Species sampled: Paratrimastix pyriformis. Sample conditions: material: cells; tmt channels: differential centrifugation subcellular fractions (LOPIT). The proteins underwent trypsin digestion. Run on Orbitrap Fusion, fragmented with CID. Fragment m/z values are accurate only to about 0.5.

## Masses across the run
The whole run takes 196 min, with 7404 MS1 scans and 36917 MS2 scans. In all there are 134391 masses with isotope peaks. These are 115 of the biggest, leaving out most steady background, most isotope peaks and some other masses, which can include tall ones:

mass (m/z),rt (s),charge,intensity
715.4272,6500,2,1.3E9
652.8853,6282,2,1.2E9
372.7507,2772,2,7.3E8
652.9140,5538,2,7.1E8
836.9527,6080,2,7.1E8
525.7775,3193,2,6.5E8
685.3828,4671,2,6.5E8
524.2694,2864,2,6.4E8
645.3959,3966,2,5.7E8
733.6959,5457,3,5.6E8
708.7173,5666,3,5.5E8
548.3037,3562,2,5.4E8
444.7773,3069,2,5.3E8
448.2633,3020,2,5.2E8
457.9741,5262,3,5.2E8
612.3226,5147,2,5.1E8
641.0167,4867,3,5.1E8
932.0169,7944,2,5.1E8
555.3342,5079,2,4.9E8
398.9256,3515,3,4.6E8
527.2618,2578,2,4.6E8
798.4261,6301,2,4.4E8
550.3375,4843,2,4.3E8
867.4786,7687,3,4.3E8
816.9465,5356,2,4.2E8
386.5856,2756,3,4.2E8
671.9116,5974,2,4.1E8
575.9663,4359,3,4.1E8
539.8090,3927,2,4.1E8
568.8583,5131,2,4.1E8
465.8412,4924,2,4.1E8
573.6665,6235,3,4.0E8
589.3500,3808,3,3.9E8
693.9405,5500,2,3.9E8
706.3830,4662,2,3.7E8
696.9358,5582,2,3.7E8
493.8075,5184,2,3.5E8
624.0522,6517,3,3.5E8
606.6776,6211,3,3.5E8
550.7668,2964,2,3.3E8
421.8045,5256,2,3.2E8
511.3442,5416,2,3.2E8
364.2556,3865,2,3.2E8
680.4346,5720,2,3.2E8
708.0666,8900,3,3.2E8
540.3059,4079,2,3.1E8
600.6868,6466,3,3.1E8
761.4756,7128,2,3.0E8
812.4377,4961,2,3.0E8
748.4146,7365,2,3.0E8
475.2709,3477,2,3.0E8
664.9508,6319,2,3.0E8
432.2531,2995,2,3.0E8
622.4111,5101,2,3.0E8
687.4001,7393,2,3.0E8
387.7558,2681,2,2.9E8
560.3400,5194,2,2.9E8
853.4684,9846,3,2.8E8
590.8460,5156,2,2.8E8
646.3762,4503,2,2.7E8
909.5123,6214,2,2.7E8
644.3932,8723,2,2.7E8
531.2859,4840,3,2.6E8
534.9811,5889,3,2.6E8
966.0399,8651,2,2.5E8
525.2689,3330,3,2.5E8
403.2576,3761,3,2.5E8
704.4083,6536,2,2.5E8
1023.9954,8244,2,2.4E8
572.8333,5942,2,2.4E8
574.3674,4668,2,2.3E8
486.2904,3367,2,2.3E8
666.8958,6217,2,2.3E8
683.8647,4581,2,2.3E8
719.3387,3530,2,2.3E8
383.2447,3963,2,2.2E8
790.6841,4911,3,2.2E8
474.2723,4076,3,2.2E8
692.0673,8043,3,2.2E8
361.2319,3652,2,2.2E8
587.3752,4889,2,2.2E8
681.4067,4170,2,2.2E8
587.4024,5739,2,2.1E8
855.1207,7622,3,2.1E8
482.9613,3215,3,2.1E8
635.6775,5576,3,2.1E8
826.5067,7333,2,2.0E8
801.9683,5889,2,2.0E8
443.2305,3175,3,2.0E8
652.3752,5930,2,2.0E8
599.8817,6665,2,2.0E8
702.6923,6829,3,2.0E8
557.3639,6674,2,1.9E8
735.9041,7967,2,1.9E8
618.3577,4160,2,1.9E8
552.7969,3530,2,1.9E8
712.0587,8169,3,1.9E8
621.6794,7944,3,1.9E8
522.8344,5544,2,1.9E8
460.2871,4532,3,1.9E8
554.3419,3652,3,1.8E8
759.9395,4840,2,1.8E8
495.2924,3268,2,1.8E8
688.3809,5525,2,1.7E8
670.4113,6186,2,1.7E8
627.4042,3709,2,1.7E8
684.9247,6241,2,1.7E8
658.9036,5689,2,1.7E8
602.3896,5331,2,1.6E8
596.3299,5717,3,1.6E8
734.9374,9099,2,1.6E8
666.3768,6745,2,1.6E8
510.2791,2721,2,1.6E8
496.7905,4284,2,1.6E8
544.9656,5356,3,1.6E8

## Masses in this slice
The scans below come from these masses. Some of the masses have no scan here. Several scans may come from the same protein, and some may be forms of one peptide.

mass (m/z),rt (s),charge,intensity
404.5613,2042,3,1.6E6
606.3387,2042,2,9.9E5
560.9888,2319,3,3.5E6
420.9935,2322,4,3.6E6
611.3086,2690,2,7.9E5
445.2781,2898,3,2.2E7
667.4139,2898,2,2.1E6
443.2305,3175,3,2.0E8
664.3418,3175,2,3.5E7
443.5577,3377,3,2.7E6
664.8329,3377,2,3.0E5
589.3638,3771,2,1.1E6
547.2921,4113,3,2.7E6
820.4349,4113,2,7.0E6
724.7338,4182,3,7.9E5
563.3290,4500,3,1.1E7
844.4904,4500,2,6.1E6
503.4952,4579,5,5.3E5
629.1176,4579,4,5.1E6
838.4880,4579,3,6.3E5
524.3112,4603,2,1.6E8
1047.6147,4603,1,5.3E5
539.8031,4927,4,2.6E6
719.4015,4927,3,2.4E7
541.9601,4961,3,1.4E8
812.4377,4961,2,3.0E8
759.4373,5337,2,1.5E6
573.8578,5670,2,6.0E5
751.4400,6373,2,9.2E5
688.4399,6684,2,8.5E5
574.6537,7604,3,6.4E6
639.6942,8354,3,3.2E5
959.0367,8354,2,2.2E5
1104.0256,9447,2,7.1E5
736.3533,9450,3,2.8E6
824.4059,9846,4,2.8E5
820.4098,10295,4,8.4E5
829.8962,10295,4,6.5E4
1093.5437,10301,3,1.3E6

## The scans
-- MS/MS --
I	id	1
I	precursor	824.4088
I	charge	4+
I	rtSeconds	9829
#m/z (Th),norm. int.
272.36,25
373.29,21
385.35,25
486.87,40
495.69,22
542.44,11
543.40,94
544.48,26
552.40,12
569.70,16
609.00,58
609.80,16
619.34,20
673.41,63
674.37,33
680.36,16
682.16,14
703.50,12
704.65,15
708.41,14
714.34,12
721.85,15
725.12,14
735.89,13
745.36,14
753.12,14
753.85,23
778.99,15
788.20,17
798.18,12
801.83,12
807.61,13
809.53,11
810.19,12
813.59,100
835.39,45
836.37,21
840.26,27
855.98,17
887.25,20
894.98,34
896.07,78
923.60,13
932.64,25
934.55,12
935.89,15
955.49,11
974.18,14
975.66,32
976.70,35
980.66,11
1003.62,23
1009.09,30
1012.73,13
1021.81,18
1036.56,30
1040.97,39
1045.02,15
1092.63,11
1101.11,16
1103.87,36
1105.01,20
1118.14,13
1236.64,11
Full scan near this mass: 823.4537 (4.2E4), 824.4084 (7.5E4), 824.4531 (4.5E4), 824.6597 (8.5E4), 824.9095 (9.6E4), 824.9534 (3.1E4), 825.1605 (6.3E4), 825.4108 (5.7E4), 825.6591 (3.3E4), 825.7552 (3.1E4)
Match: [TMT6plex]-EAC[Carbamidomethyl]EAVTILEC[Carbamidomethyl]PPM[Oxidation]VVC[Carbamidomethyl]GVVGYIETPR (fairly high, 90%)
From: 60S ribosomal protein L3 (PAPYR_9099, A0ABQ8UBZ4)
Labelled peaks: [(272.36, "y(2) +PR"), (373.29, "y(3) +T"), (835.39, "y(7)"), (934.55, "y(8) +V"), (725.12, "y(13)^2+"), (975.66, "y(17)^2+"), (609.00, "b(9)^2+"), (836.37, "y(7) isotope")]

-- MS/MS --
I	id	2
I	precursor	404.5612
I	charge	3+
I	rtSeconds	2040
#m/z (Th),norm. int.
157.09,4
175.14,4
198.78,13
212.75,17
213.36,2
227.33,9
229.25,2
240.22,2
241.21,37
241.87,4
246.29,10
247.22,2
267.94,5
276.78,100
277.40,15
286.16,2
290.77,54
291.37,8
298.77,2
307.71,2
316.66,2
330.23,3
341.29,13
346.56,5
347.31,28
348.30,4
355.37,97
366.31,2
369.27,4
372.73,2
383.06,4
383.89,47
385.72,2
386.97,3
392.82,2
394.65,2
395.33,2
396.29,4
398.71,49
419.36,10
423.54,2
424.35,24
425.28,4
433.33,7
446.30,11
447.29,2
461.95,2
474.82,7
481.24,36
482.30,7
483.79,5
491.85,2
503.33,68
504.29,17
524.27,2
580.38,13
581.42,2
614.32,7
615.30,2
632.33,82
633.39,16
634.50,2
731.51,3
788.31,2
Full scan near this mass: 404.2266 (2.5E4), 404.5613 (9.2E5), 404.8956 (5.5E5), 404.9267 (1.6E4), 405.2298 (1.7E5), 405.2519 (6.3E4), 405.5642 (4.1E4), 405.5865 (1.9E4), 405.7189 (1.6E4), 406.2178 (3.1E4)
Match: [TMT6plex]-GHGVQ[Deamidated]GVTAR (high, 99%)
From: 60S ribosomal protein L3 (PAPYR_9099, A0ABQ8UBZ4)
Labelled peaks: [(175.14, "y(1) +R"), (246.29, "y(2) +A"), (347.31, "y(3) +T"), (446.30, "y(4) +V"), (503.33, "y(5) +G"), (632.33, "y(6) +Q[Deamidated]"), (731.51, "y(7) +V"), (394.65, "y(8)^2+ +G"), (424.35, "b(2) +[TMT6plex]-GH"), (212.75, "b(2)^2+"), (481.24, "b(3) +G"), (241.21, "b(3)^2+"), (580.38, "b(4) +V"), (290.77, "b(4)^2+"), (355.37, "b(5)^2+ +Q[Deamidated]"), (383.89, "b(6)^2+ +G"), (433.33, "b(7)^2+ +V"), (483.79, "b(8)^2+ +T"), (330.23, "y(3)-NH3"), (396.29, "a(2)"), (398.71, "precursor-H2O^3+"), (425.28, "b(2) isotope"), (447.29, "y(4) isotope"), (482.30, "b(3) isotope"), (504.29, "y(5) isotope"), (581.42, "b(4) isotope"), (633.39, "y(6) isotope")]

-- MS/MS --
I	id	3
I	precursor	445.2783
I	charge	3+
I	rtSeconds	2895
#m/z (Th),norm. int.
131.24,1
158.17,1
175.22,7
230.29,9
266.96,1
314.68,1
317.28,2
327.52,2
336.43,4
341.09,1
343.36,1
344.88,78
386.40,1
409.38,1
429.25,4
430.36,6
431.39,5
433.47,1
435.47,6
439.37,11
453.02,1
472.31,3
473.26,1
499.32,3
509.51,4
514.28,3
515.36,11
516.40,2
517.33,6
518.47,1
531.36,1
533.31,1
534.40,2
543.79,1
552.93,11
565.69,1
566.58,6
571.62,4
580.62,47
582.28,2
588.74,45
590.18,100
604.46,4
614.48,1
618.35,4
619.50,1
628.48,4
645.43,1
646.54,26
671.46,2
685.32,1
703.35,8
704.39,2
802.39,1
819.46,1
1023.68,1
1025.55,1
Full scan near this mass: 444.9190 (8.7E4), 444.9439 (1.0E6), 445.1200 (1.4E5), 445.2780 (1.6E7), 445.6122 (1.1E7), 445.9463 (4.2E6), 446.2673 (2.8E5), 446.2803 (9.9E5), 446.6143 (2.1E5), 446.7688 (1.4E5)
Match: [TMT6plex]-SLSEGVK[TMT6plex]R (high, 99%)
From: 60S ribosomal protein L3 (PAPYR_9099, A0ABQ8UBZ4)
Labelled peaks: [(175.22, "y(1) +R"), (344.88, "y(4)^2+ +GVK[TMT6plex]"), (230.29, "y(4)^3+"), (509.51, "y(7)^2+ +LSE"), (317.28, "b(1) +[TMT6plex]-S"), (430.36, "b(2) +L"), (517.33, "b(3) +S"), (646.54, "b(4) +E"), (703.35, "b(5) +G"), (580.62, "b(7)^2+ +VK[TMT6plex]"), (515.36, "y(2)-NH3"), (499.32, "b(3)-H2O"), (628.48, "b(4)-H2O"), (571.62, "b(7)-H2O^2+"), (439.37, "precursor-H2O^3+"), (516.40, "y(2)-NH3 isotope"), (518.47, "b(3) isotope"), (704.39, "b(5) isotope")]

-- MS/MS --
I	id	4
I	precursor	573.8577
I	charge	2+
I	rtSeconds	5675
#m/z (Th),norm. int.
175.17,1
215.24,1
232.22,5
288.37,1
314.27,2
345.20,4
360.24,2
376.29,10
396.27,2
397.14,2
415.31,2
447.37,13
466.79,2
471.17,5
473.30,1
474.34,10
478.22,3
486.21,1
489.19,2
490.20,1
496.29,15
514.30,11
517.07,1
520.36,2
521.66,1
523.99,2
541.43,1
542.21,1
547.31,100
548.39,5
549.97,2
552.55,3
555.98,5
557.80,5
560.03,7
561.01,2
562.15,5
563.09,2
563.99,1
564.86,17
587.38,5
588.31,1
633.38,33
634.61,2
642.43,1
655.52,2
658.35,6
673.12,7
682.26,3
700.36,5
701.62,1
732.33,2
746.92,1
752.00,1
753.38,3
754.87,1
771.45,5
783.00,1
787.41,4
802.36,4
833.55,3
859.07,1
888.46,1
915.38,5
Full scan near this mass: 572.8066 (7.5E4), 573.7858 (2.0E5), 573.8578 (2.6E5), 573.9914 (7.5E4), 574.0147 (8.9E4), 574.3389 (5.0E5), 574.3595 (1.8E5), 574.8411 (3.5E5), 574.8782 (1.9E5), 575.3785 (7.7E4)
Match: TLVTVWAK[TMT6plex] (high, 99%)
From: 60S ribosomal protein L3 (PAPYR_9099, A0ABQ8UBZ4)
Labelled peaks: [(376.29, "y(1) +K[TMT6plex]"), (447.37, "y(2) +A"), (633.38, "y(3) +W"), (833.55, "y(5) +TV"), (466.79, "y(6)^2+ +V"), (415.31, "b(4)"), (514.30, "b(5) +V"), (700.36, "b(6) +W"), (771.45, "b(7) +A"), (496.29, "b(5)-H2O"), (753.38, "b(7)-H2O"), (564.86, "precursor-H2O^2+")]

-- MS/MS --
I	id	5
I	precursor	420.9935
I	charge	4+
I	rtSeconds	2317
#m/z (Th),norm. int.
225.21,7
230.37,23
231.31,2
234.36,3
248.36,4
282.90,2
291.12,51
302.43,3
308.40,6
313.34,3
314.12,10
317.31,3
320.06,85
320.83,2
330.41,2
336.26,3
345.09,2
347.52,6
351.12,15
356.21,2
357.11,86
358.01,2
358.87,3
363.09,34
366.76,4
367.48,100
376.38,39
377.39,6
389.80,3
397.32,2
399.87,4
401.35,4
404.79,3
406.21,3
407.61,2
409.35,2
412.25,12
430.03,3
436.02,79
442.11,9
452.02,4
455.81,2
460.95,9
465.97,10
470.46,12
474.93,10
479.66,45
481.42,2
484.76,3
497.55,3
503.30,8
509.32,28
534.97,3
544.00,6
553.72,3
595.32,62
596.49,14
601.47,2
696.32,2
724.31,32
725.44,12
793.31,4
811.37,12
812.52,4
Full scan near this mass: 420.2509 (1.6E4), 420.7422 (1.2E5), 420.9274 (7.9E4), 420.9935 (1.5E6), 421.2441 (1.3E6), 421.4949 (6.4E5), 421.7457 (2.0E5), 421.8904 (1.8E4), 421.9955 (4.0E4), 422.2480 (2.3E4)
Match: [TMT6plex]-SYDESHK[TMT6plex]K[TMT6plex] (high, 99%)
From: 60S ribosomal protein L3 (PAPYR_9099, A0ABQ8UBZ4)
Labelled peaks: [(376.38, "y(1) +K[TMT6plex]"), (367.48, "y(2)^2+ +K[TMT6plex]"), (479.66, "y(4)^2+ +SH"), (320.06, "y(4)^3+"), (544.00, "y(5)^2+ +E"), (317.31, "b(1) +[TMT6plex]-S"), (595.32, "b(3) +YD"), (724.31, "b(4) +E"), (811.37, "b(5) +S"), (406.21, "b(5)^2+"), (474.93, "b(6)^2+ +H"), (470.46, "y(4)-H2O^2+"), (465.97, "b(6)-H2O^2+"), (363.09, "b(4)^2+ or y(5)^3+"), (436.02, "b(7)^3+ or y(3)^2+"), (377.39, "y(1) isotope"), (596.49, "b(3) isotope"), (725.44, "b(4) isotope"), (812.52, "b(5) isotope")]

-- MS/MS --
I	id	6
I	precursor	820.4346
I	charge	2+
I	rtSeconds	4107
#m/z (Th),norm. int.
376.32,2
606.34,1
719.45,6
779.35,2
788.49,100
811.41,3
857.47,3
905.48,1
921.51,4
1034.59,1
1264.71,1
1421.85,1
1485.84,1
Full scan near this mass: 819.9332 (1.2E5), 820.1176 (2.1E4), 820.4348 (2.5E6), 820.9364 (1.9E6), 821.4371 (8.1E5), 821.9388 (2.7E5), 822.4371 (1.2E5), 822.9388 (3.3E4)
Match: [TMT6plex]-AGM[Oxidation]TEADLTEK[TMT6plex] (high, 99%)
From: 60S ribosomal protein L3 (PAPYR_9099, A0ABQ8UBZ4)
Labelled peaks: [(376.32, "y(1) +K[TMT6plex]"), (719.45, "y(4) +LTE"), (921.51, "b(7)"), (788.49, "b(6)-H2O"), (811.41, "precursor-H2O^2+")]

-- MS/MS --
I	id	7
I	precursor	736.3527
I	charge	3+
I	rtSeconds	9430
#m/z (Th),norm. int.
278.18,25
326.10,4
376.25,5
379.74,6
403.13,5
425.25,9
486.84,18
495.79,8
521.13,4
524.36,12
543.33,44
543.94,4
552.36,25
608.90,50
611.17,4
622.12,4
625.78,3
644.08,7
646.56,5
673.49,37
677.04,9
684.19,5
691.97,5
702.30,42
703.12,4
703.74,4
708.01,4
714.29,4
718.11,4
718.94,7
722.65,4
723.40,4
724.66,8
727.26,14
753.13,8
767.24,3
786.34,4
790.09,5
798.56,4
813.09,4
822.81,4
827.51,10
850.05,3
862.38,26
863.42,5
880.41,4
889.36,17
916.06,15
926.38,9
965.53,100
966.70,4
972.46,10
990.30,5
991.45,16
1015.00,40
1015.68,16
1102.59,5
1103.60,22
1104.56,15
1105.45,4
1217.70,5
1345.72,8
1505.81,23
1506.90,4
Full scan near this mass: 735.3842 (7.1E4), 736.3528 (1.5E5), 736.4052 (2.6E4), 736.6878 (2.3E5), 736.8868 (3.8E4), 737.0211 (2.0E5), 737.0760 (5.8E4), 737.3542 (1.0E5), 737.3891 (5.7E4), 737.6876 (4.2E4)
Match: [TMT6plex]-EAC[Carbamidomethyl]EAVTILEC[Carbamidomethyl]PPMVVC[Carbamidomethyl] (high, 99%)
From: 60S ribosomal protein L3 (PAPYR_9099, A0ABQ8UBZ4)
Labelled peaks: [(278.18, "y(2) +VC[Carbamidomethyl]"), (702.30, "y(6)"), (862.38, "y(7) +C[Carbamidomethyl]"), (991.45, "y(8) +E"), (1217.70, "y(10) +IL"), (889.36, "b(6)"), (1103.60, "b(8) +TI"), (552.36, "b(8)^2+"), (608.90, "b(9)^2+ +L"), (1345.72, "b(10) +E"), (673.49, "b(10)^2+"), (1505.81, "b(11) +C[Carbamidomethyl]"), (916.06, "b(14)^2+ +PPM"), (965.53, "b(15)^2+ +V"), (1015.00, "b(16)^2+ +V"), (972.46, "b(7)-H2O"), (543.33, "b(8)-H2O^2+"), (703.12, "y(6) isotope"), (863.42, "y(7) isotope"), (1506.90, "b(11) isotope")]

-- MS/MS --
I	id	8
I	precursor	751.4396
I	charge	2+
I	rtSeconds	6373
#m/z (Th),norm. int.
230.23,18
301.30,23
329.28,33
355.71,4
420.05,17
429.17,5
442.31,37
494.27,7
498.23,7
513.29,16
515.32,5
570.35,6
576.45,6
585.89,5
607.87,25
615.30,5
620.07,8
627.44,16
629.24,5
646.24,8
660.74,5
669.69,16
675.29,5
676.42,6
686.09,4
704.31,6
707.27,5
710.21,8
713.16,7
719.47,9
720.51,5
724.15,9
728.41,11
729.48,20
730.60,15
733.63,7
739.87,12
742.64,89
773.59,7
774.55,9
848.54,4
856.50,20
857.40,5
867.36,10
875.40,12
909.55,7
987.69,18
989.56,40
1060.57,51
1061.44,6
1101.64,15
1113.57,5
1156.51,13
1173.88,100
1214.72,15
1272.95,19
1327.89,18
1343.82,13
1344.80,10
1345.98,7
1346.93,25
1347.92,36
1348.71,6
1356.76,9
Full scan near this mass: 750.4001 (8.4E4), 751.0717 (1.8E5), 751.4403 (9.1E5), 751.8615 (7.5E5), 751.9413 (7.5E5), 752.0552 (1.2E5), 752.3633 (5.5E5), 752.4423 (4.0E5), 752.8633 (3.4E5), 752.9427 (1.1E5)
Match: [TMT6plex]-VLANTQMNLLR (high, 99%)
From: 60S ribosomal protein L3 (PAPYR_9099, A0ABQ8UBZ4)
Labelled peaks: [(515.32, "y(4)"), (774.55, "y(6) +QM"), (875.40, "y(7) +T"), (989.56, "y(8) +N"), (1060.57, "y(9) +A"), (1173.88, "y(10) +L"), (329.28, "b(1) +[TMT6plex]-V"), (442.31, "b(2) +L"), (513.29, "b(3) +A"), (627.44, "b(4) +N"), (728.41, "b(5) +T"), (856.50, "b(6) +Q"), (987.69, "b(7) +M"), (1101.64, "b(8) +N"), (1214.72, "b(9) +L"), (1327.89, "b(10) +L"), (301.30, "a(1)"), (742.64, "precursor-H2O^2+"), (1061.44, "y(9) isotope")]

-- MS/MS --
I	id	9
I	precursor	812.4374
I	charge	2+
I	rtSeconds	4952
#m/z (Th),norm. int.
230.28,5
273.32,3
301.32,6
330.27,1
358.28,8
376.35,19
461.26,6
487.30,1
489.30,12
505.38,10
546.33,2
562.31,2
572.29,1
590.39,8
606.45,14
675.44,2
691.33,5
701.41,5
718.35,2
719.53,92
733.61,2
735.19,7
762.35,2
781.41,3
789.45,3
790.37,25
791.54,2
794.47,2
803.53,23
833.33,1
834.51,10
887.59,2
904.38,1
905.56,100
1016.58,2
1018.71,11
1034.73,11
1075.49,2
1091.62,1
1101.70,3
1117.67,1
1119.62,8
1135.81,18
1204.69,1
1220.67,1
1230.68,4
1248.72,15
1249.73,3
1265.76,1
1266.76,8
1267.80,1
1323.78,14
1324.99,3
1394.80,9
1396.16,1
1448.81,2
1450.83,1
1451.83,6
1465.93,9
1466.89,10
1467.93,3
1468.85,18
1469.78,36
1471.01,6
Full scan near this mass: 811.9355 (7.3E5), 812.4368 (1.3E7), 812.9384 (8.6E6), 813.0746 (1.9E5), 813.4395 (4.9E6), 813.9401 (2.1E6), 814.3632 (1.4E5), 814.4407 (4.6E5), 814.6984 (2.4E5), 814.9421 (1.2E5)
Match: [TMT6plex]-AGMTEADLTEK[TMT6plex] (high, 99%)
From: 60S ribosomal protein L3 (PAPYR_9099, A0ABQ8UBZ4)
Labelled peaks: [(376.35, "y(1) +K[TMT6plex]"), (505.38, "y(2) +E"), (606.45, "y(3) +T"), (719.53, "y(4) +L"), (834.51, "y(5) +D"), (905.56, "y(6) +A"), (1034.73, "y(7) +E"), (1135.81, "y(8) +T"), (1266.76, "y(9) +M"), (1323.78, "y(10) +G"), (301.32, "b(1) +[TMT6plex]-A"), (358.28, "b(2) +G"), (489.30, "b(3) +M"), (590.39, "b(4) +T"), (790.37, "b(6) +EA"), (1018.71, "b(8) +DL"), (1119.62, "b(9) +T"), (1248.72, "b(10) +E"), (1016.58, "y(7)-H2O"), (1117.67, "y(8)-H2O"), (1101.70, "b(9)-H2O"), (1230.68, "b(10)-H2O"), (273.32, "a(1)"), (330.27, "a(2)"), (461.26, "a(3)"), (562.31, "a(4)"), (803.53, "precursor-H2O^2+"), (791.54, "b(6) isotope"), (1267.80, "y(9) isotope")]

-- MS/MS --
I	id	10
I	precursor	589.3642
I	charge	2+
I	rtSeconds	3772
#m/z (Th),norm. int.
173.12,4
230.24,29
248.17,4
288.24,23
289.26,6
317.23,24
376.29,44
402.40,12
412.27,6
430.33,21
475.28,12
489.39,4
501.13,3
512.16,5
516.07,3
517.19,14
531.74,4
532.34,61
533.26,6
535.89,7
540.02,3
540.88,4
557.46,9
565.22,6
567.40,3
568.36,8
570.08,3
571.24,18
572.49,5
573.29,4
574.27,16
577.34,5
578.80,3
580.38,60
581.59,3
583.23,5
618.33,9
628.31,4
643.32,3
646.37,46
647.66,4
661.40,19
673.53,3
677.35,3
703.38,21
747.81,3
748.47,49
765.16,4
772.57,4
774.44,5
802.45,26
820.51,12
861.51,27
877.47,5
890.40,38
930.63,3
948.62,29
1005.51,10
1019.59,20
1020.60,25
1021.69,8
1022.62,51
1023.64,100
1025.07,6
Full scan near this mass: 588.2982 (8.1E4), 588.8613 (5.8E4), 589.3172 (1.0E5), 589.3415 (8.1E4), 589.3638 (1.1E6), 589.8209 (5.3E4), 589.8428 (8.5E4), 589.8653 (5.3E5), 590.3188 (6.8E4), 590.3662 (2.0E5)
Against scan 3, the neutral mass is about 156.10 Da lighter. Shared peaks include that scan's b(1), b(2), b(3), b(4) and b(5).
Match: [TMT6plex]-SLSEGVK[TMT6plex] (high, 99%)
From: 60S ribosomal protein L3 (PAPYR_9099, A0ABQ8UBZ4)
Labelled peaks: [(376.29, "y(1) +K[TMT6plex]"), (475.28, "y(2) +V"), (532.34, "y(3) +G"), (661.40, "y(4) +E"), (748.47, "y(5) +S"), (861.51, "y(6) +L"), (317.23, "b(1) +[TMT6plex]-S"), (430.33, "b(2) +L"), (517.19, "b(3) +S"), (646.37, "b(4) +E"), (703.38, "b(5) +G"), (802.45, "b(6) +V"), (643.32, "y(4)-H2O"), (412.27, "b(2)-H2O"), (628.31, "b(4)-H2O"), (402.40, "a(2)"), (489.39, "a(3)"), (618.33, "a(4)"), (774.44, "a(6)"), (580.38, "precursor-H2O^2+"), (533.26, "y(3) isotope")]

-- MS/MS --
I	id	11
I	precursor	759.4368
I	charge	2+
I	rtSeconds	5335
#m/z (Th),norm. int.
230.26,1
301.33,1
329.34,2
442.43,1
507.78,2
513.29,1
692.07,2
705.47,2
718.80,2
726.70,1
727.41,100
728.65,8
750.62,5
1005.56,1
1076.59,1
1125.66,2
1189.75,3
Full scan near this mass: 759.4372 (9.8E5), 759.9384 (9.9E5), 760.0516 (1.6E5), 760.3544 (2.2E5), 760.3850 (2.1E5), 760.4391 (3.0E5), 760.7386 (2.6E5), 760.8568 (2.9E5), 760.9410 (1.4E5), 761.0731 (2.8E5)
Compared with scan 8, the neutral mass is about 15.99 Da heavier. Recurring here: scan 8's b(1) and b(2). Moved by the same mass: that scan's y(10) to 1189.75.
Match: [TMT6plex]-VLANTQM[Oxidation]NLLR (fairly high, 90%)
From: 60S ribosomal protein L3 (PAPYR_9099, A0ABQ8UBZ4)
Labelled peaks: [(1189.75, "y(10)"), (329.34, "b(1) +[TMT6plex]-V"), (442.43, "b(2) +L"), (301.33, "a(1)"), (750.62, "precursor-H2O^2+")]

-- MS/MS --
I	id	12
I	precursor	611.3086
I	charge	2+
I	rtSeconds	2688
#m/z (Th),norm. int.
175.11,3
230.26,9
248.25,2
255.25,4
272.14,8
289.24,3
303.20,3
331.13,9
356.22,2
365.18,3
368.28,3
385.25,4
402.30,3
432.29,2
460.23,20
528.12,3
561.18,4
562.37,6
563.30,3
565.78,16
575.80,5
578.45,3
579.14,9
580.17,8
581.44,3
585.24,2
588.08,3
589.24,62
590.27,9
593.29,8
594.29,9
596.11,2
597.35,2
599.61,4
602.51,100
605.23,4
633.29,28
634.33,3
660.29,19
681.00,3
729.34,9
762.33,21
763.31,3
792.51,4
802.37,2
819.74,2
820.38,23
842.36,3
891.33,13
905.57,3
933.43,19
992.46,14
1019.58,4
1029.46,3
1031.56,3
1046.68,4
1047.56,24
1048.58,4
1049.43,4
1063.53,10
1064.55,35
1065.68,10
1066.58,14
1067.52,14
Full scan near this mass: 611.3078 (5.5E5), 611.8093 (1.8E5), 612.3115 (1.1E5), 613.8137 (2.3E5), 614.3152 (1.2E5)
Match: [TMT6plex]-TEEAC[Carbamidomethyl]LNR (high, 99%)
From: Uncharacterized protein (PAPYR_5622, A0ABQ8UIM9)
Labelled peaks: [(175.11, "y(1) +R"), (289.24, "y(2) +N"), (402.30, "y(3) +L"), (562.37, "y(4) +C[Carbamidomethyl]"), (633.29, "y(5) +A"), (762.33, "y(6) +E"), (891.33, "y(7) +E"), (331.13, "b(1) +[TMT6plex]-T"), (460.23, "b(2) +E"), (589.24, "b(3) +E"), (660.29, "b(4) +A"), (820.38, "b(5) +C[Carbamidomethyl]"), (933.43, "b(6) +L"), (1047.56, "b(7) +N"), (272.14, "y(2)-NH3"), (385.25, "y(3)-NH3"), (802.37, "b(5)-H2O"), (1029.46, "b(7)-H2O"), (303.20, "a(1)"), (432.29, "a(2)"), (602.51, "precursor-H2O^2+"), (563.30, "y(4) isotope"), (590.27, "b(3) isotope"), (634.33, "y(5) isotope"), (763.31, "y(6) isotope"), (1048.58, "b(7) isotope")]

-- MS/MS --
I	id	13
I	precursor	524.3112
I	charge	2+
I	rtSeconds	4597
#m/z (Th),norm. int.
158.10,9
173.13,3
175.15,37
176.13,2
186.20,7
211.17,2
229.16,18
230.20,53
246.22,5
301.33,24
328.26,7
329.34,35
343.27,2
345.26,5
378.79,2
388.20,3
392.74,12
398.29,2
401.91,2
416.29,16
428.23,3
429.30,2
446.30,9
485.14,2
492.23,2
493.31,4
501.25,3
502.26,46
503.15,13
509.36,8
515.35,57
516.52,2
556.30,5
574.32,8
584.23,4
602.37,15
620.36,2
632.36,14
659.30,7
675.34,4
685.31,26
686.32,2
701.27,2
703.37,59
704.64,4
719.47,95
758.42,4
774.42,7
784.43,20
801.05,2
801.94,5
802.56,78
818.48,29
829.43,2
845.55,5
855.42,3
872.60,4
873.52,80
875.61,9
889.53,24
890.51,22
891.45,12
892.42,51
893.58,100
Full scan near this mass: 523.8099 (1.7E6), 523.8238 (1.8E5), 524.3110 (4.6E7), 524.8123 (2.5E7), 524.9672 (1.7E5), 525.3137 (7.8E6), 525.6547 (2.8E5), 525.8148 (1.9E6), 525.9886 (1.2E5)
Match: [TMT6plex]-VSWTVAR (high, 99%)
From: 60S ribosomal protein L3 (PAPYR_9099, A0ABQ8UBZ4)
Labelled peaks: [(175.15, "y(1) +R"), (246.22, "y(2) +A"), (345.26, "y(3) +V"), (446.30, "y(4) +T"), (632.36, "y(5) +W"), (719.47, "y(6) +S"), (329.34, "b(1) +[TMT6plex]-V"), (416.29, "b(2) +S"), (602.37, "b(3) +W"), (703.37, "b(4) +T"), (802.56, "b(5) +V"), (873.52, "b(6) +A"), (158.10, "y(1)-NH3"), (229.16, "y(2)-NH3"), (328.26, "y(3)-NH3"), (428.23, "y(4)-H2O"), (398.29, "b(2)-H2O"), (685.31, "b(4)-H2O"), (784.43, "b(5)-H2O"), (855.42, "b(6)-H2O"), (301.33, "a(1)"), (388.20, "a(2)"), (574.32, "a(3)"), (845.55, "a(6)"), (515.35, "precursor-H2O^2+"), (686.32, "b(4)-H2O isotope")]

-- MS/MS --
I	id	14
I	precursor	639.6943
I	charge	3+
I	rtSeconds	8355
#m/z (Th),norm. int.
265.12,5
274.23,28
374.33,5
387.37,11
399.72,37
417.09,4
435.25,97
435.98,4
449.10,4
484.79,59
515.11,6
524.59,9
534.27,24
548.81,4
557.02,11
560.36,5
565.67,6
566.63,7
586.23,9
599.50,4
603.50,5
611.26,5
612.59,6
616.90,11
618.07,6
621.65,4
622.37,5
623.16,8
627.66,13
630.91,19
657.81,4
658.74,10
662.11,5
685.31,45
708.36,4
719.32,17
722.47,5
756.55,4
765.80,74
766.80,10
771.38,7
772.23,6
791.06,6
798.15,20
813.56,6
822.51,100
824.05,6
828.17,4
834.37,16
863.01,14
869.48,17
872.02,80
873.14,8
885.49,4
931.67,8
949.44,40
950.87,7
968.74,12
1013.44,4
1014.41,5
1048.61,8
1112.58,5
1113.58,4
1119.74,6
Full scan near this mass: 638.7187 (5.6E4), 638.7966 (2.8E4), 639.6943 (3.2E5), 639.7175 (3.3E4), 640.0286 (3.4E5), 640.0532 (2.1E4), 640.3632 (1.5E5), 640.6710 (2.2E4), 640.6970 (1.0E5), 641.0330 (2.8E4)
Match: [TMT6plex]-VADAVLAVDDGQFLVR (high, 99%)
From: Uncharacterized protein (PAPYR_5622, A0ABQ8UIM9)
Labelled peaks: [(274.23, "y(2) +VR"), (387.37, "y(3) +L"), (534.27, "y(4) +F"), (719.32, "y(6) +GQ"), (834.37, "y(7) +D"), (949.44, "y(8) +D"), (1048.61, "y(9) +V"), (524.59, "y(9)^2+"), (560.36, "y(10)^2+ +A"), (616.90, "y(11)^2+ +L"), (586.23, "b(4)"), (685.31, "b(5) +V"), (399.72, "b(6)^2+ +L"), (869.48, "b(7) +A"), (435.25, "b(7)^2+"), (484.79, "b(8)^2+ +V"), (765.80, "b(13)^2+"), (822.51, "b(14)^2+ +L"), (872.02, "b(15)^2+ +V"), (863.01, "b(15)-H2O^2+")]

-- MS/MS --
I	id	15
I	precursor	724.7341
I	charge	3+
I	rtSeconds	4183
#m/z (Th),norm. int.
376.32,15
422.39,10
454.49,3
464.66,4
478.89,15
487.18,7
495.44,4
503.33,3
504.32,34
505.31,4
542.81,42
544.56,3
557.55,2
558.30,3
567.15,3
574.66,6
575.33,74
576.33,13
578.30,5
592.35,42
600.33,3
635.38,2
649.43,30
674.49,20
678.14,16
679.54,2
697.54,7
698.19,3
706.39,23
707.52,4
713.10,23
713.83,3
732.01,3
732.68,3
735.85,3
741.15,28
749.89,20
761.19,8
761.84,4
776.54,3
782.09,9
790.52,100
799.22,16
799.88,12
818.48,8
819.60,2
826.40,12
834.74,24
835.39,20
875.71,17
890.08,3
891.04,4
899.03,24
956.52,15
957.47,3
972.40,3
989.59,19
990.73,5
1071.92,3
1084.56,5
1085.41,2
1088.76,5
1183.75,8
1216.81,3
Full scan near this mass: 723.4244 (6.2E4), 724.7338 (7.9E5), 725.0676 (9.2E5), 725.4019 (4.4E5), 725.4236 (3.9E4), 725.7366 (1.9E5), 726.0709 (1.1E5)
Match: [TMT6plex]-SHIM[Oxidation]EIQVNGGSVAQK[TMT6plex] (high, 99%)
From: 60S ribosomal protein L3 (PAPYR_9099, A0ABQ8UBZ4)
Labelled peaks: [(376.32, "y(1) +K[TMT6plex]"), (504.32, "y(2) +Q"), (575.33, "y(3) +A"), (674.49, "y(4) +V"), (818.48, "y(6) +GS"), (875.71, "y(7) +G"), (989.59, "y(8) +N"), (495.44, "y(8)^2+"), (1088.76, "y(9) +V"), (1216.81, "y(10) +Q"), (422.39, "b(5)^2+"), (956.52, "b(6) +I"), (478.89, "b(6)^2+"), (1084.56, "b(7) +Q"), (542.81, "b(7)^2+"), (1183.75, "b(8) +V"), (592.35, "b(8)^2+"), (649.43, "b(9)^2+ +N"), (678.14, "b(10)^2+ +G"), (706.39, "b(11)^2+ +G"), (749.89, "b(12)^2+ +S"), (799.88, "b(13)^2+ +V"), (835.39, "b(14)^2+ +A"), (899.03, "b(15)^2+ +Q"), (741.15, "b(12)-H2O^2+"), (790.52, "b(13)-H2O^2+"), (505.31, "y(2) isotope"), (576.33, "y(3) isotope"), (819.60, "y(6) isotope"), (957.47, "b(6) isotope"), (990.73, "y(8) isotope"), (1085.41, "b(7) isotope")]

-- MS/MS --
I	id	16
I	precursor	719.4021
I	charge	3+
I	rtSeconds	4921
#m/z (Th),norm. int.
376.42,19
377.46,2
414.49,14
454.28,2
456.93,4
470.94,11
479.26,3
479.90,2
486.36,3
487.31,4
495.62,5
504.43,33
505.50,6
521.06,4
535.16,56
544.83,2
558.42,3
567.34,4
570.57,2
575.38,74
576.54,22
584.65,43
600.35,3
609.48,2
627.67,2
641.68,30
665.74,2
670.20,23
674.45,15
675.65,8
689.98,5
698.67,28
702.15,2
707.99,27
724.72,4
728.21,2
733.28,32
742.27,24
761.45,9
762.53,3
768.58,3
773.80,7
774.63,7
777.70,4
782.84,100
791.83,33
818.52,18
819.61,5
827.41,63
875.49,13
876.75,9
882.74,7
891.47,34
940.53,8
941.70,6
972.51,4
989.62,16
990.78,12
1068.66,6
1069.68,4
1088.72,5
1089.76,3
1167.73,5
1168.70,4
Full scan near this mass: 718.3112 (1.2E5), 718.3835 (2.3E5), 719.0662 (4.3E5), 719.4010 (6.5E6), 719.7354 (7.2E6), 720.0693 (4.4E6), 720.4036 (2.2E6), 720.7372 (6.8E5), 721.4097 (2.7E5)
Relative to scan 15, the neutral mass is about 16.00 Da lighter. Shared peaks include scan 15's y(1), y(2), y(3), y(4), y(6), y(7), y(8) and y(9). Shifted by that mass, divided by the ion's charge: that scan's b(5)^2+ to 414.49, b(6) to 940.53, b(6)^2+ to 470.94, b(7) to 1068.66, b(7)^2+ to 535.16.
Match: [TMT6plex]-SHIMEIQVNGGSVAQK[TMT6plex] (high, 99%)
From: 60S ribosomal protein L3 (PAPYR_9099, A0ABQ8UBZ4)
Labelled peaks: [(376.42, "y(1) +K[TMT6plex]"), (504.43, "y(2) +Q"), (575.38, "y(3) +A"), (674.45, "y(4) +V"), (761.45, "y(5) +S"), (818.52, "y(6) +G"), (875.49, "y(7) +G"), (989.62, "y(8) +N"), (1088.72, "y(9) +V"), (544.83, "y(9)^2+"), (454.28, "b(2) +[TMT6plex]-SH"), (567.34, "b(3) +I"), (827.41, "b(5) +ME"), (414.49, "b(5)^2+"), (940.53, "b(6) +I"), (470.94, "b(6)^2+"), (1068.66, "b(7) +Q"), (535.16, "b(7)^2+"), (1167.73, "b(8) +V"), (584.65, "b(8)^2+"), (641.68, "b(9)^2+ +N"), (670.20, "b(10)^2+ +G"), (698.67, "b(11)^2+ +G"), (742.27, "b(12)^2+ +S"), (791.83, "b(13)^2+ +V"), (972.51, "y(8)-NH3"), (377.46, "y(1) isotope"), (505.50, "y(2) isotope"), (576.54, "y(3) isotope"), (675.65, "y(4) isotope"), (762.53, "y(5) isotope"), (819.61, "y(6) isotope"), (941.70, "b(6) isotope"), (990.78, "y(8) isotope"), (1069.68, "b(7) isotope"), (1089.76, "y(9) isotope"), (1168.70, "b(8) isotope")]

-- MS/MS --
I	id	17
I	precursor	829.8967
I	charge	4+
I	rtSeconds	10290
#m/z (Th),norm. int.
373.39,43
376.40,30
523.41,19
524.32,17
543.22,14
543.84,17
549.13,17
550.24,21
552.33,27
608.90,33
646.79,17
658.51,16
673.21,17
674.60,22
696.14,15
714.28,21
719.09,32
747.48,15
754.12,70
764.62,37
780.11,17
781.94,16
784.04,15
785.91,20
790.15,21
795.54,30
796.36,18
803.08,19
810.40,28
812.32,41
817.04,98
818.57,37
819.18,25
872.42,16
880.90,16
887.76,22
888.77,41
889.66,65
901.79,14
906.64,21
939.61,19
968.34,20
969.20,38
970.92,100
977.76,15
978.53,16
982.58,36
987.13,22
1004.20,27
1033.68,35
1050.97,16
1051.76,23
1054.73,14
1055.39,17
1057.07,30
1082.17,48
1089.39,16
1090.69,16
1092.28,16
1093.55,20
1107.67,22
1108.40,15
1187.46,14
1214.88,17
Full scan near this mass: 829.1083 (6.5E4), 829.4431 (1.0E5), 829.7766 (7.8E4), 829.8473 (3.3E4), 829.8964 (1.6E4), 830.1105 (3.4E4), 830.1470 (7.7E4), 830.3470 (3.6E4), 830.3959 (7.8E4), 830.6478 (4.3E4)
Match: [TMT6plex]-EAC[Carbamidomethyl]EAVTILEC[Carbamidomethyl]PPMVVC[Carbamidomethyl]GVVGYIETPR with a calcium ion in place of two protons (+37.947 Da) (unlocalised) (very low, 35%) or something else (medium, 65%)
From: 60S ribosomal protein L3 (PAPYR_9099, A0ABQ8UBZ4), if the peptide is right
Labelled peaks: [(373.39, "y(3) +TPR"), (1033.68, "y(9)"), (1090.69, "y(10) +G"), (887.76, "y(16)^2+"), (1050.97, "y(18)^2+ +E[Cation:Ca]C[Carbamidomethyl]"), (1107.67, "y(19)^2+ +L"), (1214.88, "y(21)^2+ +TI"), (889.66, "b(6)")]

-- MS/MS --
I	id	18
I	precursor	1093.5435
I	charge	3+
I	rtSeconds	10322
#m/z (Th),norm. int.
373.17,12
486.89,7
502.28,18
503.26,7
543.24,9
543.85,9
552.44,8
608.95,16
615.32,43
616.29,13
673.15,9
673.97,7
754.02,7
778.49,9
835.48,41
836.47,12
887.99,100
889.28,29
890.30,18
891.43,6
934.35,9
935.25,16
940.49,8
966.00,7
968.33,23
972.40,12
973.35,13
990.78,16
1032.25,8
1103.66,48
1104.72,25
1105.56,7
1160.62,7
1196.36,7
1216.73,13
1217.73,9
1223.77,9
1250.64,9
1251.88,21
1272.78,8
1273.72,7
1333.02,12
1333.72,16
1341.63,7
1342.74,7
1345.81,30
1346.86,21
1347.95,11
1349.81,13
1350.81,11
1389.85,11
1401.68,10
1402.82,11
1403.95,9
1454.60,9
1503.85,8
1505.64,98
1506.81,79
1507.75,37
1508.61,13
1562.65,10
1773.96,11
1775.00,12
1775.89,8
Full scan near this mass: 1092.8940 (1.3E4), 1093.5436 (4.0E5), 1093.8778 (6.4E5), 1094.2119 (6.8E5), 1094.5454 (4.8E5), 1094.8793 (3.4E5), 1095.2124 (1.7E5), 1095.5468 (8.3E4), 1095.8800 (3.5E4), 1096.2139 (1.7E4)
Relative to scan 1, the neutral mass is about 16.00 Da lighter. The peaks in common include scan 1's b(9)^2+, y(3), y(7) and y(8).
Match: [TMT6plex]-EAC[Carbamidomethyl]EAVTILEC[Carbamidomethyl]PPMVVC[Carbamidomethyl]GVVGYIETPR (high, 99%)
From: 60S ribosomal protein L3 (PAPYR_9099, A0ABQ8UBZ4)
Labelled peaks: [(373.17, "y(3) +TPR"), (502.28, "y(4) +E"), (615.32, "y(5) +I"), (778.49, "y(6) +Y"), (835.48, "y(7) +G"), (934.35, "y(8) +V"), (1250.64, "y(11) +C[Carbamidomethyl]GV"), (1349.81, "y(12) +V"), (1773.96, "y(16)"), (1032.25, "y(18)^2+ +EC[Carbamidomethyl]"), (1103.66, "b(8)"), (552.44, "b(8)^2+"), (1216.73, "b(9) +L"), (608.95, "b(9)^2+"), (1345.81, "b(10) +E"), (1505.64, "b(11) +C[Carbamidomethyl]"), (1333.02, "b(22)^2+"), (972.40, "b(7)-H2O"), (503.26, "y(4) isotope"), (616.29, "y(5) isotope"), (836.47, "y(7) isotope"), (1104.72, "b(8) isotope"), (1217.73, "b(9) isotope"), (1346.86, "b(10) isotope"), (1350.81, "y(12) isotope"), (1506.81, "b(11) isotope"), (1775.00, "y(16) isotope")]

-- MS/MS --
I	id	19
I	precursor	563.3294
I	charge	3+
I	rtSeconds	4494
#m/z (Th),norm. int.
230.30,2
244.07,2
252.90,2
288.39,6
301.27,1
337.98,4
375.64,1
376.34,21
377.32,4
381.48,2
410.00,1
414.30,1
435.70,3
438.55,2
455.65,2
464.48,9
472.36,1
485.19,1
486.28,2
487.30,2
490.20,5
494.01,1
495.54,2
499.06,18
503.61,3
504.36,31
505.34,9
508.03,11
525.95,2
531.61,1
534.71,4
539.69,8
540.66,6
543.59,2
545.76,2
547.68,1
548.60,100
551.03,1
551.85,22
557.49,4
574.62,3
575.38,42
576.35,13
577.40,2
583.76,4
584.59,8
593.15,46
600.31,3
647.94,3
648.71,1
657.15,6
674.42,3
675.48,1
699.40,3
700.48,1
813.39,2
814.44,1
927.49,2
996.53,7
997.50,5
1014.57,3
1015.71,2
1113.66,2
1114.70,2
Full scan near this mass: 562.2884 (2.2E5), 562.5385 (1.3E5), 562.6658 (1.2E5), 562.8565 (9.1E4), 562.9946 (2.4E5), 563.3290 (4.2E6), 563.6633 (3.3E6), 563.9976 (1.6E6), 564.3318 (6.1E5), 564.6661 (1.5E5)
Compared with scan 16, the neutral mass is about 468.22 Da lighter. The peaks in common include scan 16's y(1), y(2), y(3) and y(4). Shifted by that mass, divided by the ion's charge: scan 16's b(7) to 600.31 (b(3) here), b(8) to 699.40 (b(4) here), b(10)^2+ to 435.70 (b(6)^2+ here), b(11)^2+ to 464.48 (b(7)^2+ here), b(12)^2+ to 508.03 (b(8)^2+ here).
Match: [TMT6plex]-EIQVNGGSVAQK[TMT6plex] (high, 99%)
From: 60S ribosomal protein L3 (PAPYR_9099, A0ABQ8UBZ4)
Labelled peaks: [(376.34, "y(1) +K[TMT6plex]"), (504.36, "y(2) +Q"), (252.90, "y(2)^2+"), (575.38, "y(3) +A"), (288.39, "y(3)^2+"), (674.42, "y(4) +V"), (337.98, "y(4)^2+"), (600.31, "b(3) +[TMT6plex]-EIQ"), (699.40, "b(4) +V"), (813.39, "b(5) +N"), (435.70, "b(6)^2+ +G"), (927.49, "b(7) +G"), (464.48, "b(7)^2+"), (1014.57, "b(8) +S"), (508.03, "b(8)^2+"), (593.15, "b(10)^2+ +VA"), (996.53, "b(8)-H2O"), (499.06, "b(8)-H2O^2+"), (548.60, "b(9)-H2O^2+"), (647.94, "b(11)-H2O^2+"), (377.32, "y(1) isotope"), (505.34, "y(2) isotope"), (576.35, "y(3) isotope"), (675.48, "y(4) isotope"), (700.48, "b(4) isotope"), (814.44, "b(5) isotope"), (997.50, "b(8)-H2O isotope"), (1015.71, "b(8) isotope")]

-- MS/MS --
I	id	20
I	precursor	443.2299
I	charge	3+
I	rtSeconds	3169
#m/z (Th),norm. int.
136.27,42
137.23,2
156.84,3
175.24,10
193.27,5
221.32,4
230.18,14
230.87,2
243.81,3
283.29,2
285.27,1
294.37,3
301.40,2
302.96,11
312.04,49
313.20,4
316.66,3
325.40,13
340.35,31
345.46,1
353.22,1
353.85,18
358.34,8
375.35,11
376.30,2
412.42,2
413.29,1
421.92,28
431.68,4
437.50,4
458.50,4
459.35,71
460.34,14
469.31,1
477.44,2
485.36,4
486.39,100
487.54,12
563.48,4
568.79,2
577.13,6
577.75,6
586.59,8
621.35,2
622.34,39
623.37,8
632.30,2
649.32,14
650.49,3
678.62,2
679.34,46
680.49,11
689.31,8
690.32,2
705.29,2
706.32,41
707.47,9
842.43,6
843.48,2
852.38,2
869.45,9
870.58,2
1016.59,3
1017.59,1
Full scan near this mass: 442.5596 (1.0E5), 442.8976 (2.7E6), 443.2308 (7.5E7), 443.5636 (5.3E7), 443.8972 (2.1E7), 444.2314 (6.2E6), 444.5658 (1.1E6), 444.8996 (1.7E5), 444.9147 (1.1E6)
Match: [TMT6plex]-AGQYGYFHR (high, 99%)
From: 60S ribosomal protein L3 (PAPYR_9099, A0ABQ8UBZ4)
Labelled peaks: [(175.24, "y(1) +R"), (156.84, "y(2)^2+ +H"), (459.35, "y(3) +F"), (230.18, "y(3)^2+"), (622.34, "y(4) +Y"), (679.34, "y(5) +G"), (340.35, "y(5)^2+"), (842.43, "y(6) +Y"), (421.92, "y(6)^2+"), (301.40, "b(1) +[TMT6plex]-A"), (358.34, "b(2) +G"), (486.39, "b(3) +Q"), (649.32, "b(4) +Y"), (325.40, "b(4)^2+"), (706.32, "b(5) +G"), (353.85, "b(5)^2+"), (869.45, "b(6) +Y"), (1016.59, "b(7) +F"), (632.30, "b(4)-NH3"), (689.31, "b(5)-NH3"), (312.04, "y(2) or y(4)^2+"), (437.50, "precursor-H2O^3+"), (136.27, "immonium Y"), (460.34, "y(3) isotope"), (487.54, "b(3) isotope"), (623.37, "y(4) isotope"), (650.49, "b(4) isotope"), (680.49, "y(5) isotope"), (690.32, "b(5)-NH3 isotope"), (707.47, "b(5) isotope"), (843.48, "y(6) isotope"), (870.58, "b(6) isotope"), (1017.59, "b(7) isotope")]

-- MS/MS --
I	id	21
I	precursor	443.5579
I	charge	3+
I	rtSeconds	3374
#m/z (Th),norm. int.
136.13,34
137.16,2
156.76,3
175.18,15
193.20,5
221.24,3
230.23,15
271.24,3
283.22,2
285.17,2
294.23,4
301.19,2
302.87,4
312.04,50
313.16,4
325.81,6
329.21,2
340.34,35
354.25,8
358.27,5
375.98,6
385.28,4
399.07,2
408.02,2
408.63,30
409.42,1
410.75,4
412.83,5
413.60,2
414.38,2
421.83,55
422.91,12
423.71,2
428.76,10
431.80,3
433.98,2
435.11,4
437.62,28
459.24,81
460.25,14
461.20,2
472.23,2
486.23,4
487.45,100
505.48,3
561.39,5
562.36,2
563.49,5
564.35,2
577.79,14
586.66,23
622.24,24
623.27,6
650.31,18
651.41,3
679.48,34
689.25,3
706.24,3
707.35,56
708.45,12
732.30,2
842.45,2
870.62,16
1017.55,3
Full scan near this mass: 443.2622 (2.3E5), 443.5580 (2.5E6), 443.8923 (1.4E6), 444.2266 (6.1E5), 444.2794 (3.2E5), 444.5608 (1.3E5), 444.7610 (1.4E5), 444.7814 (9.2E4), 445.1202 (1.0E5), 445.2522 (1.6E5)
Compared with scan 20, the neutral mass is about 0.98 Da heavier. Shared peaks include scan 20's y(2)^2+, y(3), y(3)^2+, y(4), y(5), y(5)^2+, y(6) and y(6)^2+.
Match: [TMT6plex]-AGQ[Deamidated]YGYFHR (high, 99%)
From: 60S ribosomal protein L3 (PAPYR_9099, A0ABQ8UBZ4)
Labelled peaks: [(175.18, "y(1) +R"), (156.76, "y(2)^2+ +H"), (459.24, "y(3) +F"), (230.23, "y(3)^2+"), (622.24, "y(4) +Y"), (679.48, "y(5) +G"), (340.34, "y(5)^2+"), (842.45, "y(6) +Y"), (421.83, "y(6)^2+"), (486.23, "y(7)^2+ +Q[Deamidated]"), (358.27, "b(2) +[TMT6plex]-AG"), (487.45, "b(3) +Q[Deamidated]"), (650.31, "b(4) +Y"), (325.81, "b(4)^2+"), (707.35, "b(5) +G"), (354.25, "b(5)^2+"), (870.62, "b(6) +Y"), (1017.55, "b(7) +F"), (577.79, "b(8)^2+ +H"), (294.23, "y(2)-H2O"), (689.25, "b(5)-H2O"), (312.04, "y(2) or y(4)^2+"), (437.62, "precursor-H2O^3+"), (136.13, "immonium Y"), (460.25, "y(3) isotope"), (623.27, "y(4) isotope"), (651.41, "b(4) isotope"), (708.45, "b(5) isotope")]

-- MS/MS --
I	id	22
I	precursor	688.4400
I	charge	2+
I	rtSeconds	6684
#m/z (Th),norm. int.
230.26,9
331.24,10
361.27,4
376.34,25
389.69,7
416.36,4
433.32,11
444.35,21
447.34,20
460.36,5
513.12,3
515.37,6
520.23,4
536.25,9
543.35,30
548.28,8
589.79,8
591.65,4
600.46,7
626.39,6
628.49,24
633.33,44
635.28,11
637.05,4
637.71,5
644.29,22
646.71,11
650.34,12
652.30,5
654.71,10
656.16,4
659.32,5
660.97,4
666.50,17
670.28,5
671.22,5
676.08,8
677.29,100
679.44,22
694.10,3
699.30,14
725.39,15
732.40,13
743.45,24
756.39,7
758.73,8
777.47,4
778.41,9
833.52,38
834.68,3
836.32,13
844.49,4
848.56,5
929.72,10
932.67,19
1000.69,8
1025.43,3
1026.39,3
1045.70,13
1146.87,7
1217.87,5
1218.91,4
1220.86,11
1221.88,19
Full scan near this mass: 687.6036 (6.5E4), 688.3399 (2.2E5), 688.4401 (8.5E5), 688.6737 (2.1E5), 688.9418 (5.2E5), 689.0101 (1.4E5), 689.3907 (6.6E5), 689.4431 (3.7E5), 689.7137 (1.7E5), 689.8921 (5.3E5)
Relative to scan 4, the neutral mass is about 229.16 Da heavier. Recurring here: scan 4's y(1), y(2), y(3) and y(5). Moved by the same mass: scan 4's b(4) to 644.29, b(5) to 743.45, b(6) to 929.72, b(7) to 1000.69.
Match: [TMT6plex]-TLVTVWAK[TMT6plex] (high, 99%)
From: 60S ribosomal protein L3 (PAPYR_9099, A0ABQ8UBZ4)
Labelled peaks: [(376.34, "y(1) +K[TMT6plex]"), (447.34, "y(2) +A"), (633.33, "y(3) +W"), (732.40, "y(4) +V"), (833.52, "y(5) +T"), (932.67, "y(6) +V"), (1045.70, "y(7) +L"), (331.24, "b(1) +[TMT6plex]-T"), (444.35, "b(2) +L"), (543.35, "b(3) +V"), (644.29, "b(4) +T"), (743.45, "b(5) +V"), (929.72, "b(6) +W"), (1000.69, "b(7) +A"), (626.39, "b(4)-H2O"), (725.39, "b(5)-H2O"), (416.36, "a(2)"), (515.37, "a(3)"), (679.44, "precursor-H2O^2+"), (834.68, "y(5) isotope")]

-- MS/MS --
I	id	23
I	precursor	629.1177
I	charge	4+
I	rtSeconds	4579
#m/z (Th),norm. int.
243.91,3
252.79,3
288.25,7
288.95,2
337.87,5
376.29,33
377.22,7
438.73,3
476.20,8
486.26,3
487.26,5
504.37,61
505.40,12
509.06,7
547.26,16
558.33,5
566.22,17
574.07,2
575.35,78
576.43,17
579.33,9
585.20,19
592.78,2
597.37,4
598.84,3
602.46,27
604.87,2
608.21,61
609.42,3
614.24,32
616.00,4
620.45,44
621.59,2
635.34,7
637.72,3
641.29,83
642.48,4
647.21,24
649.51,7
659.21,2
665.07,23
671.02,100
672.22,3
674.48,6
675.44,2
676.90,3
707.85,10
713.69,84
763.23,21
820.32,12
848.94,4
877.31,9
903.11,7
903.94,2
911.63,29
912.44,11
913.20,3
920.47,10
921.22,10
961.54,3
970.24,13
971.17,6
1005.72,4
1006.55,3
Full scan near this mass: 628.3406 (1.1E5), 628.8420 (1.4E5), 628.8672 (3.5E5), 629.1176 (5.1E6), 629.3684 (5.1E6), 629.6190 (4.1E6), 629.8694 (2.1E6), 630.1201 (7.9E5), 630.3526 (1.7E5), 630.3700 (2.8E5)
Relative to scan 16, this peptide measures about 357.26 Da heavier. Recurring here: that scan's y(1), y(2) and y(3). Shifted by that mass, divided by the ion's charge: scan 16's b(8)^2+ to 763.23 (b(9)^2+ here), b(9)^2+ to 820.32 (b(10)^2+ here), b(11)^2+ to 877.31 (b(12)^2+ here), b(13)^2+ to 970.24 (b(14)^2+ here).
Match: [TMT6plex]-K[TMT6plex]SHIMEIQVNGGSVAQK[TMT6plex] (high, 99%)
From: 60S ribosomal protein L3 (PAPYR_9099, A0ABQ8UBZ4)
Labelled peaks: [(376.29, "y(1) +K[TMT6plex]"), (504.37, "y(2) +Q"), (575.35, "y(3) +A"), (763.23, "b(9)^2+"), (820.32, "b(10)^2+ +N"), (547.26, "b(10)^3+"), (566.22, "b(11)^3+ +G"), (877.31, "b(12)^2+ +G"), (585.20, "b(12)^3+"), (970.24, "b(14)^2+ +SV"), (647.21, "b(14)^3+"), (1005.72, "b(15)^2+ +A"), (671.02, "b(15)^3+"), (558.33, "y(3)-NH3"), (614.24, "y(15)^3+ or b(13)^3+"), (713.69, "b(8)^2+ or b(16)^3+"), (911.63, "b(13)-H2O^2+ or y(15)-H2O^2+"), (920.47, "y(15)^2+ or b(13)^2+"), (377.22, "y(1) isotope"), (505.40, "y(2) isotope"), (576.43, "y(3) isotope")]

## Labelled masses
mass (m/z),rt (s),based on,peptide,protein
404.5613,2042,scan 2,[TMT6plex]-GHGVQ[Deamidated]GVTAR,60S ribosomal protein L3 (A0ABQ8UBZ4)
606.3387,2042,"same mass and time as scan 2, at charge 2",[TMT6plex]-GHGVQ[Deamidated]GVTAR,60S ribosomal protein L3 (A0ABQ8UBZ4)
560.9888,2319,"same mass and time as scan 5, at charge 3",[TMT6plex]-SYDESHK[TMT6plex]K[TMT6plex],60S ribosomal protein L3 (A0ABQ8UBZ4)
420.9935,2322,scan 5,[TMT6plex]-SYDESHK[TMT6plex]K[TMT6plex],60S ribosomal protein L3 (A0ABQ8UBZ4)
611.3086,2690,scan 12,[TMT6plex]-TEEAC[Carbamidomethyl]LNR,Uncharacterized protein (A0ABQ8UIM9)
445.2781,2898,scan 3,[TMT6plex]-SLSEGVK[TMT6plex]R,60S ribosomal protein L3 (A0ABQ8UBZ4)
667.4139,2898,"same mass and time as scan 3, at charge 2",[TMT6plex]-SLSEGVK[TMT6plex]R,60S ribosomal protein L3 (A0ABQ8UBZ4)
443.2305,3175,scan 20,[TMT6plex]-AGQYGYFHR,60S ribosomal protein L3 (A0ABQ8UBZ4)
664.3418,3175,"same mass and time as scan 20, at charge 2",[TMT6plex]-AGQYGYFHR,60S ribosomal protein L3 (A0ABQ8UBZ4)
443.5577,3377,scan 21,[TMT6plex]-AGQ[Deamidated]YGYFHR,60S ribosomal protein L3 (A0ABQ8UBZ4)
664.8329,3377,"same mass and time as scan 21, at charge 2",[TMT6plex]-AGQ[Deamidated]YGYFHR,60S ribosomal protein L3 (A0ABQ8UBZ4)
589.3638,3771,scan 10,[TMT6plex]-SLSEGVK[TMT6plex],60S ribosomal protein L3 (A0ABQ8UBZ4)
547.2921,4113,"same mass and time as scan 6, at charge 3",[TMT6plex]-AGM[Oxidation]TEADLTEK[TMT6plex],60S ribosomal protein L3 (A0ABQ8UBZ4)
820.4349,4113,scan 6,[TMT6plex]-AGM[Oxidation]TEADLTEK[TMT6plex],60S ribosomal protein L3 (A0ABQ8UBZ4)
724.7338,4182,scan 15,[TMT6plex]-SHIM[Oxidation]EIQVNGGSVAQK[TMT6plex],60S ribosomal protein L3 (A0ABQ8UBZ4)
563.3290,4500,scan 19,[TMT6plex]-EIQVNGGSVAQK[TMT6plex],60S ribosomal protein L3 (A0ABQ8UBZ4)
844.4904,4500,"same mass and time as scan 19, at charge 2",[TMT6plex]-EIQVNGGSVAQK[TMT6plex],60S ribosomal protein L3 (A0ABQ8UBZ4)
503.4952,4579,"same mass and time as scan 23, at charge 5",[TMT6plex]-K[TMT6plex]SHIMEIQVNGGSVAQK[TMT6plex],60S ribosomal protein L3 (A0ABQ8UBZ4)
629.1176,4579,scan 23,[TMT6plex]-K[TMT6plex]SHIMEIQVNGGSVAQK[TMT6plex],60S ribosomal protein L3 (A0ABQ8UBZ4)
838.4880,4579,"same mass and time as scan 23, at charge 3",[TMT6plex]-K[TMT6plex]SHIMEIQVNGGSVAQK[TMT6plex],60S ribosomal protein L3 (A0ABQ8UBZ4)
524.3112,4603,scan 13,[TMT6plex]-VSWTVAR,60S ribosomal protein L3 (A0ABQ8UBZ4)
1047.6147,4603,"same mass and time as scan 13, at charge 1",[TMT6plex]-VSWTVAR,60S ribosomal protein L3 (A0ABQ8UBZ4)
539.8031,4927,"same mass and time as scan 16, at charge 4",[TMT6plex]-SHIMEIQVNGGSVAQK[TMT6plex],60S ribosomal protein L3 (A0ABQ8UBZ4)
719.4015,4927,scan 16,[TMT6plex]-SHIMEIQVNGGSVAQK[TMT6plex],60S ribosomal protein L3 (A0ABQ8UBZ4)
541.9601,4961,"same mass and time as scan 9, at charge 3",[TMT6plex]-AGMTEADLTEK[TMT6plex],60S ribosomal protein L3 (A0ABQ8UBZ4)
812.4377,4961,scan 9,[TMT6plex]-AGMTEADLTEK[TMT6plex],60S ribosomal protein L3 (A0ABQ8UBZ4)
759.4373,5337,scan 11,[TMT6plex]-VLANTQM[Oxidation]NLLR,60S ribosomal protein L3 (A0ABQ8UBZ4)
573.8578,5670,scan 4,TLVTVWAK[TMT6plex],60S ribosomal protein L3 (A0ABQ8UBZ4)
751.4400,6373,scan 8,[TMT6plex]-VLANTQMNLLR,60S ribosomal protein L3 (A0ABQ8UBZ4)
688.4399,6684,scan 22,[TMT6plex]-TLVTVWAK[TMT6plex],60S ribosomal protein L3 (A0ABQ8UBZ4)
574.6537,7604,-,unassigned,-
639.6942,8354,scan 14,[TMT6plex]-VADAVLAVDDGQFLVR,Uncharacterized protein (A0ABQ8UIM9)
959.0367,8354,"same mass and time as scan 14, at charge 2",[TMT6plex]-VADAVLAVDDGQFLVR,Uncharacterized protein (A0ABQ8UIM9)
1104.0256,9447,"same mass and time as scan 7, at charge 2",[TMT6plex]-EAC[Carbamidomethyl]EAVTILEC[Carbamidomethyl]PPMVVC[Carbamidomethyl],60S ribosomal protein L3 (A0ABQ8UBZ4)
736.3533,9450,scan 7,[TMT6plex]-EAC[Carbamidomethyl]EAVTILEC[Carbamidomethyl]PPMVVC[Carbamidomethyl],60S ribosomal protein L3 (A0ABQ8UBZ4)
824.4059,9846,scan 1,[TMT6plex]-EAC[Carbamidomethyl]EAVTILEC[Carbamidomethyl]PPM[Oxidation]VVC[Carbamidomethyl]GVVGYIETPR,60S ribosomal protein L3 (A0ABQ8UBZ4)
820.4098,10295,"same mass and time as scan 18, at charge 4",[TMT6plex]-EAC[Carbamidomethyl]EAVTILEC[Carbamidomethyl]PPMVVC[Carbamidomethyl]GVVGYIETPR,60S ribosomal protein L3 (A0ABQ8UBZ4)
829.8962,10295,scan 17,[TMT6plex]-EAC[Carbamidomethyl]EAVTILEC[Carbamidomethyl]PPMVVC[Carbamidomethyl]GVVGYIETPR with a calcium ion in place of two protons (+37.947 Da); the site is not settled (only a guess),"60S ribosomal protein L3 (A0ABQ8UBZ4), if the peptide is right"
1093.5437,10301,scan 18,[TMT6plex]-EAC[Carbamidomethyl]EAVTILEC[Carbamidomethyl]PPMVVC[Carbamidomethyl]GVVGYIETPR,60S ribosomal protein L3 (A0ABQ8UBZ4)

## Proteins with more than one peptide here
- Scans 1, 2, 3, 4, 5, 6, 7, 8, 9, 10, 11, 13, 15, 16, 18, 19, 20, 21, 22 and 23: 14 peptides of 60S ribosomal protein L3 (PAPYR_9099, A0ABQ8UBZ4). These scans cover residues 69-95, 99-114, 134-141, 155-165, 170-186, 218-227, 255-270 and 289-299 of its 390 residues. Scan 17 may belong here too.
- Scans 12 and 14: 2 peptides of Uncharacterized protein (PAPYR_5622, A0ABQ8UIM9). These scans cover residues 69-84 and 244-251 of its 1458 residues.